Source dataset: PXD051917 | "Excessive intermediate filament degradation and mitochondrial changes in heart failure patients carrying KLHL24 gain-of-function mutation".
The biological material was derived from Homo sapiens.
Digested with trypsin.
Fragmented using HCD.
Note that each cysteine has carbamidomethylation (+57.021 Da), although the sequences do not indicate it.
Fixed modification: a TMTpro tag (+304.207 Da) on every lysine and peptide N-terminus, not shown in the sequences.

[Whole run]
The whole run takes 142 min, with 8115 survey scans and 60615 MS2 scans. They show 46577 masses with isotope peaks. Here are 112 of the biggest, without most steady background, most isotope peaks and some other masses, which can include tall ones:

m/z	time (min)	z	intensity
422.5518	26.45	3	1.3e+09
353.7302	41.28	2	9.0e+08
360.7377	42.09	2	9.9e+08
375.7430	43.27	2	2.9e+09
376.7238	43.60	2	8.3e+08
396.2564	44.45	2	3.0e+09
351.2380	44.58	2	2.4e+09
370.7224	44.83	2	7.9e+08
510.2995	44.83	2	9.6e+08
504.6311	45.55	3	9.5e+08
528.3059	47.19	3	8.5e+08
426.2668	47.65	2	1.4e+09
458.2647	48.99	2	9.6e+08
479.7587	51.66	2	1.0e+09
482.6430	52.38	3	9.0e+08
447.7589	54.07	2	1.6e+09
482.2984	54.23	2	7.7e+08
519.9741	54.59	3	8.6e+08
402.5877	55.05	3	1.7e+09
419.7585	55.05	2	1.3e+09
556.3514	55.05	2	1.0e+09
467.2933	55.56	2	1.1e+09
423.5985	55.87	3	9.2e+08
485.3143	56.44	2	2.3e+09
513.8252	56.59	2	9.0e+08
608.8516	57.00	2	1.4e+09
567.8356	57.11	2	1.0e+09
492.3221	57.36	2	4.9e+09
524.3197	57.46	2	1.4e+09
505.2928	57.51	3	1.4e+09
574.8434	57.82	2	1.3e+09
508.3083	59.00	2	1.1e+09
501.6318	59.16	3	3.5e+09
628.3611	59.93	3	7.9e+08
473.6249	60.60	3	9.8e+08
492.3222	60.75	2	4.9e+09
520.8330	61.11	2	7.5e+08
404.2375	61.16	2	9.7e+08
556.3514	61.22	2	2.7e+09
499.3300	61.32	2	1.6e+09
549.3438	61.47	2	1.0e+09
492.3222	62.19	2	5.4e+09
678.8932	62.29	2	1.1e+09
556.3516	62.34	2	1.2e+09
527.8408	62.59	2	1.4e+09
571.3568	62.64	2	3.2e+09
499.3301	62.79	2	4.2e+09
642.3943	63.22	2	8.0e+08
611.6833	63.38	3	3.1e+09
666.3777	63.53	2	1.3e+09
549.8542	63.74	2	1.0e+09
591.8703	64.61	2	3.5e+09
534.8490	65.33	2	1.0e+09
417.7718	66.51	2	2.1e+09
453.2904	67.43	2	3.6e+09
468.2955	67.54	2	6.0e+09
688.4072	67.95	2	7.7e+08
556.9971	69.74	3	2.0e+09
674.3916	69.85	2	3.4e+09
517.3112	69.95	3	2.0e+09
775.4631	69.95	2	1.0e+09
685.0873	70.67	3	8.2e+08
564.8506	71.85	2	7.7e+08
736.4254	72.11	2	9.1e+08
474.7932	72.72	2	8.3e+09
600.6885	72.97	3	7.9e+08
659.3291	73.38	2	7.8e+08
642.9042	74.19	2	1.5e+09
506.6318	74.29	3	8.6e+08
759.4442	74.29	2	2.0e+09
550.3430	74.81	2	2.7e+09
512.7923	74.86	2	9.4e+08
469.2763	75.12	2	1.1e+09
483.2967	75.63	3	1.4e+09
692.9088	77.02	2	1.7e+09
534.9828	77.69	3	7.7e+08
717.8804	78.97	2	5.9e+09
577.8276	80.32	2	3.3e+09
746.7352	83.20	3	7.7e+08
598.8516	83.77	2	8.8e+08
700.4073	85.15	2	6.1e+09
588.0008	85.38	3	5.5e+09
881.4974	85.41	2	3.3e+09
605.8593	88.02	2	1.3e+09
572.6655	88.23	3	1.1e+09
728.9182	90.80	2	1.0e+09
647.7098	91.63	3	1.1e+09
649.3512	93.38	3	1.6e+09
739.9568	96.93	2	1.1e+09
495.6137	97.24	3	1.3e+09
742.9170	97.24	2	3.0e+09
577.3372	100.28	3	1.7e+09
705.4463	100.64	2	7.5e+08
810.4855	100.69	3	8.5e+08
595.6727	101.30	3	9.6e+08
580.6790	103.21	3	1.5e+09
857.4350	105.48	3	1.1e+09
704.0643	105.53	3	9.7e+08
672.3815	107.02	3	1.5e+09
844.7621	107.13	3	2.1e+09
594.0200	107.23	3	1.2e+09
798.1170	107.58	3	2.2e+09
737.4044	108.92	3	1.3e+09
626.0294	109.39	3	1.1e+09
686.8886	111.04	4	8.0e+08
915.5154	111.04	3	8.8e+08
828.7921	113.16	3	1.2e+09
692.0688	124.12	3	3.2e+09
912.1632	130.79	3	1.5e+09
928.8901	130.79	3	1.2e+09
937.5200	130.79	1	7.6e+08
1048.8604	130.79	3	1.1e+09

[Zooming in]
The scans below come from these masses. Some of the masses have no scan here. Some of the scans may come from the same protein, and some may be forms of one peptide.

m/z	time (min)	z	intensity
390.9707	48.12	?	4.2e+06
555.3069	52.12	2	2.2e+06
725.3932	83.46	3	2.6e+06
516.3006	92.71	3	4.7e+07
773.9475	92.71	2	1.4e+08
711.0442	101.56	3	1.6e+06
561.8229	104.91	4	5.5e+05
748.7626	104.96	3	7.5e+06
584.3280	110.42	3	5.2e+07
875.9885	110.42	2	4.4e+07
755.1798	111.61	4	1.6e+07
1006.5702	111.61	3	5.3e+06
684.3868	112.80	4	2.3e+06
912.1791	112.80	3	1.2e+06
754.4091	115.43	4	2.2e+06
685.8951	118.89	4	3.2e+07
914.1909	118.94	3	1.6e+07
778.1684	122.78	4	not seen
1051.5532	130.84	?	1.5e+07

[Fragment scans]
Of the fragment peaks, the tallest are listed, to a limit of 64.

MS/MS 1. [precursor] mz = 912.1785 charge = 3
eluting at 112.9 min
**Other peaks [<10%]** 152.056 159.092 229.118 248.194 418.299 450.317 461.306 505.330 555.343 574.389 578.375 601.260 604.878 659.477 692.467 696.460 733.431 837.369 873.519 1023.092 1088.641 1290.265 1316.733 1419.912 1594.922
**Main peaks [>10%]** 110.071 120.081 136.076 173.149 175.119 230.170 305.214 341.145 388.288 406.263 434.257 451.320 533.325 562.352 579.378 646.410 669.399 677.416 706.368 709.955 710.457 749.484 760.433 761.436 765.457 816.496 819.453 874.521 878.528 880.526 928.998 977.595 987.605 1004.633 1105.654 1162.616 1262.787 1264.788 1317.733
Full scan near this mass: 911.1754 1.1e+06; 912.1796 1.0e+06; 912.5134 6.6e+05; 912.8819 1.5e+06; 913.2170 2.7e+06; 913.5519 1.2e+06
Suggested sequence: KVSEGVEQFEDIWQK - near certain
Protein: CCR4-NOT transcription complex subunit 3 (CNOT3, O75175)
Explained peaks:
120.081  imm(F)
159.092  imm(W)
305.214  whole tag
451.320  y1
555.343  b5 2+
562.352  y2-NH3
579.378  y2
604.878  b6 2+
669.399  b7 2+
733.431  b8 2+
765.457  y3
928.998  b11 2+

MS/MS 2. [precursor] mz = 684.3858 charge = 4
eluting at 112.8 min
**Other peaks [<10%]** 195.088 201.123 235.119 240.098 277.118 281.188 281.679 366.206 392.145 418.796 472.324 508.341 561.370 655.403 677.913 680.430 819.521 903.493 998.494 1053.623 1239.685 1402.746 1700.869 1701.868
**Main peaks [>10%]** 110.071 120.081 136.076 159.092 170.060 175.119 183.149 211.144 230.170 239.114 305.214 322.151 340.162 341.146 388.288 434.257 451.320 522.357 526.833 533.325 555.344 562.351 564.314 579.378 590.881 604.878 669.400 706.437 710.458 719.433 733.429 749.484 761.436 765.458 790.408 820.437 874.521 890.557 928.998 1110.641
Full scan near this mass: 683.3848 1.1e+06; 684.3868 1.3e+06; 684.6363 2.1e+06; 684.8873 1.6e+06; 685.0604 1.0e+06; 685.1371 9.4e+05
The same neutral mass as scan 1, in a different charge state and at about the same time. Shared peaks include that scan's b5 2+, b6 2+, b7 2+, b8 2+, b11 2+, y1, y2 and y3.
Suggested sequence: KVSEGVEQFEDIWQK - near certain
Protein: CCR4-NOT transcription complex subunit 3 (CNOT3, O75175)
Explained peaks:
120.081  imm(F)
159.092  imm(W)
277.118  int(FE)
281.679  y2-NH3 2+
305.214  whole tag
392.145  int(FED)
418.796  b2 2+
451.320  y1
526.833  b4 2+
555.344  b5 2+
561.370  y2-H2O
562.351  y2-NH3
579.378  y2
604.878  b6 2+
669.400  b7 2+
733.429  b8 2+
765.458  y3
928.998  b11 2+

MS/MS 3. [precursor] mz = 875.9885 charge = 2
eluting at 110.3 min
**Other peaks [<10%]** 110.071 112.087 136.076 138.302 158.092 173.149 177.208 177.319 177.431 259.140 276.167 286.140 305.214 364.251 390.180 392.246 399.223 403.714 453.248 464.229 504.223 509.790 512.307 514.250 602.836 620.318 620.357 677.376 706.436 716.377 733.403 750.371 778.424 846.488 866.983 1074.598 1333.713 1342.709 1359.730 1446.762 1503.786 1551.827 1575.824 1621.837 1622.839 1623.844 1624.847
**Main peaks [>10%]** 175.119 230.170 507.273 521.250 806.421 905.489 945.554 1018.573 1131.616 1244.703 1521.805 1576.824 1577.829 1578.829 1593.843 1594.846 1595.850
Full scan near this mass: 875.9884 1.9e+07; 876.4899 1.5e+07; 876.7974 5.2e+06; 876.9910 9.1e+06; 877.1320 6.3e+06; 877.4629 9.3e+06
Suggested sequence: SDIGEVILVGGMTR - near certain
Protein: Stress-70 protein, mitochondrial (HSPA9, P38646)
Explained peaks:
112.087  imm(R-NH3)
158.092  y1-NH3
175.119  y1
259.140  y2-NH3
276.167  y2
286.140  int(DIG)
305.214  whole tag
364.251  a1
390.180  y3-NH3
392.246  b1
399.223  int(IGEV)
464.229  y4
504.223  y5-NH3
507.273  b2
521.250  y5
620.318  y6
620.357  b3
677.376  b4
716.377  y7-NH3
733.403  y7
778.424  a5
806.421  b5
846.488  y8
866.983  p-H2O 2+
905.489  b6
945.554  y9
1018.573  b7
1074.598  y10
1131.616  y11
1244.703  y12
1342.709  y13-NH3
1359.730  y13

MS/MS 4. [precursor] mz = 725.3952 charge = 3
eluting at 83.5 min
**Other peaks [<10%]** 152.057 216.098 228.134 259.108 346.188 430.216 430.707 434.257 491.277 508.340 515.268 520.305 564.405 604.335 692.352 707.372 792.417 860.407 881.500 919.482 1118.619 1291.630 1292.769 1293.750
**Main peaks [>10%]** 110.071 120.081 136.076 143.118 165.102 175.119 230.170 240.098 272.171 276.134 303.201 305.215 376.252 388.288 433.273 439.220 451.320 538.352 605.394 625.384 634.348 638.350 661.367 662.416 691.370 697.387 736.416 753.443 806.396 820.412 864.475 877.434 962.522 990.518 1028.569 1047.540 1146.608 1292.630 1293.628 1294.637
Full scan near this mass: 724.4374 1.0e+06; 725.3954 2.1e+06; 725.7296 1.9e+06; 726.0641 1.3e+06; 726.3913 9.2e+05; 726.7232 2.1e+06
Suggested sequence: QSNGEGIGVFQQSSK - near certain
Protein: Solute carrier family 15 member 4 (SLC15A4, Q8N697)
Explained peaks:
120.081  imm(F)
216.098  int(QS)
228.134  int(GIG)
276.134  int(FQ)
305.215  whole tag
433.273  b1
451.320  y1
520.305  b2
538.352  y2
625.384  y3
634.348  b3
691.370  b4
736.416  y4-NH3
753.443  y4
792.417  a5
820.412  b5
860.407  b6-NH3
864.475  y5-NH3
877.434  b6
881.500  y5
962.522  a7
990.518  b7
1028.569  y6
1047.540  b8
1118.619  a9
1146.608  b9

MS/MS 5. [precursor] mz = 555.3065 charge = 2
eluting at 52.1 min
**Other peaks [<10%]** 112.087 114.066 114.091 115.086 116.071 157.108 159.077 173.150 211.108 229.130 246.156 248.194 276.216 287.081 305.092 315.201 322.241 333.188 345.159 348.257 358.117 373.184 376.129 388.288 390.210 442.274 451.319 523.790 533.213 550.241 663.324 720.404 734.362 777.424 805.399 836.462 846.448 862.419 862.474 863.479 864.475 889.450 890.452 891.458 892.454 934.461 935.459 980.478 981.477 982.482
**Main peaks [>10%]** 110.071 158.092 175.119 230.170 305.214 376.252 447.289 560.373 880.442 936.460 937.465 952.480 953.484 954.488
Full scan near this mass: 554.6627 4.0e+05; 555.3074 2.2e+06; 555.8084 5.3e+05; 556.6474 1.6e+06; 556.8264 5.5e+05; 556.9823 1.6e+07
Suggested sequence: AALCGSAR - near certain
Protein: Solute carrier family 15 member 4 (SLC15A4, Q8N697)
Explained peaks:
112.087  imm(R-NH3)
157.108  y1-H2O
158.092  y1-NH3
175.119  y1
229.130  y2-NH3
246.156  y2
287.081  int(CGS-H2O)
305.092  int(CGS)
305.214  whole tag
333.188  y3
345.159  int(ALC)
348.257  a1
373.184  y4-NH3
376.129  int(CGSA)
376.252  b1
390.210  y4
447.289  b2
533.213  y5-NH3
550.241  y5
560.373  b3
663.324  y6
720.404  b4
734.362  y7
777.424  b5
846.448  b6-H2O

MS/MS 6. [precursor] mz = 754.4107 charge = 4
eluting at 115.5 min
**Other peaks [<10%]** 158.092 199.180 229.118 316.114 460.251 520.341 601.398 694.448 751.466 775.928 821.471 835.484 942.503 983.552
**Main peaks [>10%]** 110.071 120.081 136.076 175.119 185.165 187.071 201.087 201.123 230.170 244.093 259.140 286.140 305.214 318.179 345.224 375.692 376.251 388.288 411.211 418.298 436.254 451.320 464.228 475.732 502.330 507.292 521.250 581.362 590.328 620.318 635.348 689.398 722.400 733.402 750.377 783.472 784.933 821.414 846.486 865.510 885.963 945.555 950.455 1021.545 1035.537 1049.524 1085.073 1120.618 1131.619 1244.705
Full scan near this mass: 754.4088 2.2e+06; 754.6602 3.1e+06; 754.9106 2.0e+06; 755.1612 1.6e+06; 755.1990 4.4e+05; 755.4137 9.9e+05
Against scan 3, the neutral mass is about 1263.65 Da heavier. Shared peaks include that scan's y4, y5, y6, y7, y8, y9, y11 and y12.
Suggested sequence: AMQDAEVSKSDIGEVILVGGMTR - near certain
Protein: Stress-70 protein, mitochondrial (HSPA9, P38646)
Explained peaks:
158.092  y1-NH3
175.119  y1
187.071  int(DA)
201.087  int(AE)
201.123  int(EV-CO)
229.118  int(EV)
244.093  int(QD)
259.140  y2-NH3
286.140  int(DIG)
305.214  whole tag
316.114  int(DAE)
376.251  b1
464.228  y4
502.330  int(SK-H2O)
507.292  b2
520.341  int(SK)
521.250  y5
620.318  y6
635.348  b3
722.400  int(SKSD)
733.402  y7
750.377  b4
775.928  b9-H2O 2+
784.933  b9 2+
821.414  b5
846.486  y8
885.963  b11 2+
942.503  b12 2+
945.555  y9
950.455  b6
983.552  y16 2+
1035.537  b14 2+
1049.524  b7
1085.073  b15 2+
1131.619  y11
1244.705  y12

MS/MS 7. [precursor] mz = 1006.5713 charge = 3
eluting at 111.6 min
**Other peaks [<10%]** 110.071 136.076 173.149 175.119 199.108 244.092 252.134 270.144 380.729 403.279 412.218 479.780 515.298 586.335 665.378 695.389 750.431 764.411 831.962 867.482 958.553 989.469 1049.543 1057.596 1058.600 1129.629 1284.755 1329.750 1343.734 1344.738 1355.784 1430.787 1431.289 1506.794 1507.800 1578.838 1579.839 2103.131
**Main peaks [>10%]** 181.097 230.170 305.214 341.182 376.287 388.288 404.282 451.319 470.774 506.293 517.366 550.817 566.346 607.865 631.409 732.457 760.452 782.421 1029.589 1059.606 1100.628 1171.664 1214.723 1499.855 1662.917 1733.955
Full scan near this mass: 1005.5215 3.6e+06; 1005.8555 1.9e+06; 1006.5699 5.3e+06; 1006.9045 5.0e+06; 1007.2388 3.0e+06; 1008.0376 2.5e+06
Suggested sequence: VINEPTAAALAYGLDKSEDK - near certain
Protein: Stress-70 protein, mitochondrial (HSPA9, P38646)
Explained peaks:
136.076  imm(Y)
181.097  int(PT-H2O)
199.108  int(PT)
244.092  int(NE)
252.134  int(PTA-H2O)
270.144  int(PTA)
305.214  whole tag
341.182  int(PTAA)
376.287  a1
404.282  b1
412.218  int(PTAAA)
451.319  y1
517.366  b2
566.346  y2
607.865  y5 2+
631.409  b3
665.378  y6 2+
695.389  y3
732.457  a4
750.431  y8 2+
760.452  b4
764.411  y4-H2O
782.421  y4
831.962  y9 2+
867.482  y10 2+
958.553  b6
1029.589  b7
1100.628  b8
1129.629  y16 2+
1171.664  b9
1214.723  y5
1284.755  b10
1329.750  y6
1355.784  b11
1499.855  y8
1662.917  y9
1733.955  y10

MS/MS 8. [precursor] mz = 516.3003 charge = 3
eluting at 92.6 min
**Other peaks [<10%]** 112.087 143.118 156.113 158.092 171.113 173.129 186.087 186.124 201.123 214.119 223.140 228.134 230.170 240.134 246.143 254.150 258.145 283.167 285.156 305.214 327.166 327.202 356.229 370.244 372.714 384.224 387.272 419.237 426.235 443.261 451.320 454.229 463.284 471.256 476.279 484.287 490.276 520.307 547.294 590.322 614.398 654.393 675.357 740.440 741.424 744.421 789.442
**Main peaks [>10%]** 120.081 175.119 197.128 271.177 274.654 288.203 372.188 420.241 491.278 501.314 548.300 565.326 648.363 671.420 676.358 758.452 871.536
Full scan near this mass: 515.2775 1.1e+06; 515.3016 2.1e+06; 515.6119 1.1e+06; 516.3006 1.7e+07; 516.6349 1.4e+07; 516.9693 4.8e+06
Suggested sequence: DAGQISGLNVLR - near certain
Protein: Stress-70 protein, mitochondrial (HSPA9, P38646)
Explained peaks:
112.087  imm(R-NH3)
143.118  int(GL-CO)
158.092  y1-NH3
171.113  int(GL)
173.129  int(IS-CO)
175.119  y1
186.087  int(GQ)
186.124  int(NV-CO)
201.123  int(IS)
214.119  int(NV)
228.134  int(LN)
240.134  int(ISG-H2O)
258.145  int(ISG)
271.177  y2-NH3
285.156  int(GLN)
288.203  y2
305.214  whole tag
327.202  int(LNV)
370.244  y3-NH3
372.188  int(SGLN)
384.224  int(GLNV)
387.272  y3
420.241  b1
463.284  a2
484.287  y4-NH3
491.278  b2
501.314  y4
520.307  a3
548.300  b3
614.398  y5
648.363  a4
654.393  y6-NH3
671.420  y6
676.358  b4
740.440  y7-H2O
741.424  y7-NH3
758.452  y7
789.442  b5
871.536  y8

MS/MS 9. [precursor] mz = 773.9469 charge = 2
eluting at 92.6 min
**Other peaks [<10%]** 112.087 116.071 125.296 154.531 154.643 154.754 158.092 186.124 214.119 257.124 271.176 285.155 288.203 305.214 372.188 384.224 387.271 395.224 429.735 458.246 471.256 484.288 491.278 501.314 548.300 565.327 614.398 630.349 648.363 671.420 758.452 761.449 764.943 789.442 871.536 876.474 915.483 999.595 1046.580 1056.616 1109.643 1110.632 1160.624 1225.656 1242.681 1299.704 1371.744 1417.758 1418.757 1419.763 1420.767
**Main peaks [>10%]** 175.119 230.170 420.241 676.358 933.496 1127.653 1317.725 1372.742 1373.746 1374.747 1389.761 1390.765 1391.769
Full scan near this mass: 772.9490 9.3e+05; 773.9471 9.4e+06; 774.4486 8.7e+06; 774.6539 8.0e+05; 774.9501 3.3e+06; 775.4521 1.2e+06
Same neutral mass as scan 8, in a different charge state and at about the same time. Recurring here: scan 8's y1, y2, y3, y4, y5, y6, y7 and y8.
Suggested sequence: DAGQISGLNVLR - near certain
Protein: Stress-70 protein, mitochondrial (HSPA9, P38646)
Explained peaks:
112.087  imm(R-NH3)
158.092  y1-NH3
175.119  y1
186.124  int(NV-CO)
214.119  int(NV)
257.124  int(AGQ)
271.176  y2-NH3
285.155  int(GLN)
288.203  y2
305.214  whole tag
372.188  int(SGLN)
384.224  int(GLNV)
387.271  y3
420.241  b1
484.288  y4-NH3
491.278  b2
501.314  y4
548.300  b3
614.398  y5
648.363  a4
671.420  y6
676.358  b4
758.452  y7
761.449  a5
764.943  p-H2O 2+
789.442  b5
871.536  y8
876.474  b6
915.483  b7-H2O
933.496  b7
999.595  y9
1046.580  b8
1056.616  y10
1109.643  y11-H2O
1110.632  y11-NH3
1127.653  y11
1160.624  b9

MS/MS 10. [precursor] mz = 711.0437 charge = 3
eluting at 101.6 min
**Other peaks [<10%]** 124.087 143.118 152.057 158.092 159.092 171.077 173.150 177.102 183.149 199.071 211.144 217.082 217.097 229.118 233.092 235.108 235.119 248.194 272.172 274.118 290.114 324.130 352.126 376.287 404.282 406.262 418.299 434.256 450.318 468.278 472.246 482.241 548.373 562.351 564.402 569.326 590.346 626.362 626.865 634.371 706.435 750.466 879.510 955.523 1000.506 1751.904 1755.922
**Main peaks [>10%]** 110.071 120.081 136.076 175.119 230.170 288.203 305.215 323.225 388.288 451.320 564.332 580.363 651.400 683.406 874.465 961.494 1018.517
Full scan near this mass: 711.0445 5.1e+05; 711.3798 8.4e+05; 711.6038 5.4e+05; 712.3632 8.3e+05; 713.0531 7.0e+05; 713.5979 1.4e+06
Suggested sequence: TTGFYSGFSEVAEK - near certain
Protein: AT-rich interactive domain-containing protein 4B (ARID4B, Q4LE39)
Explained peaks:
120.081  imm(F)
136.076  imm(Y)
199.071  int(SE-H2O)
217.082  int(SE)
217.097  int(FS-H2O)
229.118  int(EV)
235.108  int(FS)
305.215  whole tag
406.262  b1
451.320  y1
562.351  y2-H2O
564.332  b3
580.363  y2
634.371  y3-NH3
651.400  y3
750.466  y4
874.465  b5
879.510  y5
961.494  b6
1000.506  b7-H2O
1018.517  b7

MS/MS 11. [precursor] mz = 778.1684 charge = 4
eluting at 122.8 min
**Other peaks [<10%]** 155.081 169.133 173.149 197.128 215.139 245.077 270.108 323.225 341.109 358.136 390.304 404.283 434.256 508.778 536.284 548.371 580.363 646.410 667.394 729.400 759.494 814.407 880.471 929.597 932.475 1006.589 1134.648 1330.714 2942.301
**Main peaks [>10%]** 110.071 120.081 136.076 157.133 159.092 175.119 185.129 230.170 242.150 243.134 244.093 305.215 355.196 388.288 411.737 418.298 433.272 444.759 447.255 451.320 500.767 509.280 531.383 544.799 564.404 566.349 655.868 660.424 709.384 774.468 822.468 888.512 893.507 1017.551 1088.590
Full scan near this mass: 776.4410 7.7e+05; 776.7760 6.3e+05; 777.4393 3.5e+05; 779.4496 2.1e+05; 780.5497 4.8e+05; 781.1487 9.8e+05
Suggested sequence: QFELALQLAEMKDDSDSEK - near certain
Protein: Vam6/Vps39-like protein (VPS39, Q96JC1)
Explained peaks:
120.081  imm(F)
305.215  whole tag
433.272  b1
451.320  y1
580.363  y2
667.394  y3
709.384  b3
822.468  b4
893.507  b5
1006.589  b6
1134.648  b7

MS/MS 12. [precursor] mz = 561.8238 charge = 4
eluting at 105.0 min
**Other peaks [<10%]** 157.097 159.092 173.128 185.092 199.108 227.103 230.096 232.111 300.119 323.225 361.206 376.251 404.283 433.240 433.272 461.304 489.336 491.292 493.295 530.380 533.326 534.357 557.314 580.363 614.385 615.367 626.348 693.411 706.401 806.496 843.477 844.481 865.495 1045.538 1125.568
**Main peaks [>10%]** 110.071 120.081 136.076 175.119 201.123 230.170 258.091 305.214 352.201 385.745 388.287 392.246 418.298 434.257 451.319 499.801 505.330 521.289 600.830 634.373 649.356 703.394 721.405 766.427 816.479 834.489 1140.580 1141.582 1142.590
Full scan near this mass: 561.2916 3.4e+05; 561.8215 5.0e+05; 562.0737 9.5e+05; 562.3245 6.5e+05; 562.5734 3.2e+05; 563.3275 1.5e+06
Suggested sequence: SEISLLPSDIDRYK - near certain
Protein: Glycerol-3-phosphate dehydrogenase, mitochondrial (GPD2, P43304)
Explained peaks:
136.076  imm(Y)
157.097  int(PS-CO)
173.128  int(IS-CO)
185.092  int(PS)
201.123  int(IS)
300.119  int(PSD)
305.214  whole tag
385.745  y3 2+
392.246  b1
433.240  y8 3+
434.257  y4-H2O 2+
451.319  y1
491.292  y5-NH3 2+
493.295  a2
499.801  y5 2+
521.289  b2
557.314  y6 2+
600.830  y7 2+
614.385  y2
634.373  b3
649.356  y8 2+
693.411  a4
703.394  b4-H2O
721.405  b4
806.496  a5
816.479  b5-H2O
834.489  b5

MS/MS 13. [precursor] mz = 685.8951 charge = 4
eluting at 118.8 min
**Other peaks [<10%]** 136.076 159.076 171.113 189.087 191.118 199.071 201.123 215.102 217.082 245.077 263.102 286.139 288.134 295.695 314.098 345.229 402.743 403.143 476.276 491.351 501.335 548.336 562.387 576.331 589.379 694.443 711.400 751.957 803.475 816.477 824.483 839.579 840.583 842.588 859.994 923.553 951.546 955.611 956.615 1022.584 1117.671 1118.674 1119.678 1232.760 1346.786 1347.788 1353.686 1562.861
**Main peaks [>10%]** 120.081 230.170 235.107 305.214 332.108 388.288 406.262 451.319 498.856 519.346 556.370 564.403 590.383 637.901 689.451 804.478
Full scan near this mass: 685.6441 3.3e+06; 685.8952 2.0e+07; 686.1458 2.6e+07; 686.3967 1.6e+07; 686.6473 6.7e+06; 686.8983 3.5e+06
Suggested sequence: TIAVDFASEDIYDKIK - near certain
Protein: Very-long-chain 3-oxoacyl-CoA reductase (HSD17B12, Q53GQ0)
Explained peaks:
120.081  imm(F)
136.076  imm(Y)
159.076  int(AS)
171.113  int(AV)
189.087  int(SE-CO)
199.071  int(SE-H2O)
215.102  int(VD)
217.082  int(SE)
235.107  int(DF-CO)
245.077  int(ED)
263.102  int(DF)
286.139  int(AVD)
305.214  whole tag
314.098  int(SED-H2O)
332.108  int(SED)
403.143  int(ASED)
406.262  b1
451.319  y1
491.351  a2
498.856  y3 2+
501.335  b2-H2O
519.346  b2
548.336  int(DK)
556.370  y4 2+
562.387  a3
564.403  y2
590.383  b3
637.901  y5 2+
689.451  b4
694.443  y6 2+
711.400  int(YDK)
751.957  y7 2+
804.478  b5
816.477  y8 2+
824.483  int(IYDK)
859.994  y9 2+
923.553  a6
951.546  b6
1022.584  b7
1353.686  b10

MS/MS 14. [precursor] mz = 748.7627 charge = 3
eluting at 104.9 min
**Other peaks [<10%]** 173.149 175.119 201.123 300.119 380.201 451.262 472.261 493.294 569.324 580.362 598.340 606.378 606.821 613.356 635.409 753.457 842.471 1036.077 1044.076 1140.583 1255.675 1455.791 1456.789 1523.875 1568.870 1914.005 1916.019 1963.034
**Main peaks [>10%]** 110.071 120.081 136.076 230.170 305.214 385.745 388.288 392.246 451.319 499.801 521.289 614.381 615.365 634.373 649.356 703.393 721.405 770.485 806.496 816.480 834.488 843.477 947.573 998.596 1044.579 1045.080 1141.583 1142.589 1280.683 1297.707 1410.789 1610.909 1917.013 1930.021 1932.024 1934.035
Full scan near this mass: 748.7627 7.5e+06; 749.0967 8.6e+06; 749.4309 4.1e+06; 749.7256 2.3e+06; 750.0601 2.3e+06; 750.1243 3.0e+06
The same neutral mass as scan 12, at another charge and at about the same time. Recurring here: scan 12's b3, b4, b5, y1, y2, y3 2+, y5 2+ and y8 2+.
Suggested sequence: SEISLLPSDIDRYK - near certain
Protein: Glycerol-3-phosphate dehydrogenase, mitochondrial (GPD2, P43304)
Explained peaks:
136.076  imm(Y)
201.123  int(IS)
300.119  int(PSD)
305.214  whole tag
385.745  y3 2+
392.246  b1
451.319  y1
493.294  a2
499.801  y5 2+
521.289  b2
606.378  a3
614.381  y2
634.373  b3
649.356  y8 2+
703.393  b4-H2O
721.405  b4
753.457  y3-NH3
770.485  y3
806.496  a5
816.480  b5-H2O
834.488  b5
947.573  b6
998.596  y5
1280.683  y8-NH3
1297.707  y8
1410.789  y9
1456.789  b11-H2O
1523.875  y10
1610.909  y11

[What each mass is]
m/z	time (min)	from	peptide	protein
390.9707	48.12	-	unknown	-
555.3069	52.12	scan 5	AALCGSAR	SLC15A4
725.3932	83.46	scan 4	QSNGEGIGVFQQSSK	SLC15A4
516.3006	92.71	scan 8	DAGQISGLNVLR	HSPA9
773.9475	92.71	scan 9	DAGQISGLNVLR	HSPA9
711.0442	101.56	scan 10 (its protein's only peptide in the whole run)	TTGFYSGFSEVAEK	ARID4B (rests on one peptide)
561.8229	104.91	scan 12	SEISLLPSDIDRYK	GPD2
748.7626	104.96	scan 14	SEISLLPSDIDRYK	GPD2
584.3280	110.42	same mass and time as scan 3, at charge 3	SDIGEVILVGGMTR	HSPA9
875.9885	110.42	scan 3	SDIGEVILVGGMTR	HSPA9
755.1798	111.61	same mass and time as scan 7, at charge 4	VINEPTAAALAYGLDKSEDK	HSPA9
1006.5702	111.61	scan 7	VINEPTAAALAYGLDKSEDK	HSPA9
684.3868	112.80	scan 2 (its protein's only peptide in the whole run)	KVSEGVEQFEDIWQK	CNOT3 (rests on one peptide)
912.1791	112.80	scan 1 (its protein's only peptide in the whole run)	KVSEGVEQFEDIWQK	CNOT3 (rests on one peptide)
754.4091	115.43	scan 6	AMQDAEVSKSDIGEVILVGGMTR	HSPA9
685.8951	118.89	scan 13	TIAVDFASEDIYDKIK	HSD17B12
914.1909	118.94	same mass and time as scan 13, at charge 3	TIAVDFASEDIYDKIK	HSD17B12
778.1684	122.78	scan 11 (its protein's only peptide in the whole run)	QFELALQLAEMKDDSDSEK	VPS39 (rests on one peptide)
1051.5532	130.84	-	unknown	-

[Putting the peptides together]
- Scans 3, 6, 7, 8 and 9: 4 peptides of Stress-70 protein, mitochondrial (HSPA9, P38646). These scans cover residues 207-238 and 369-391 of its 679 residues.
- Scans 4 and 5: 2 peptides of Solute carrier family 15 member 4 (SLC15A4, Q8N697). These scans cover residues 130-137 and 278-292 of its 577 residues.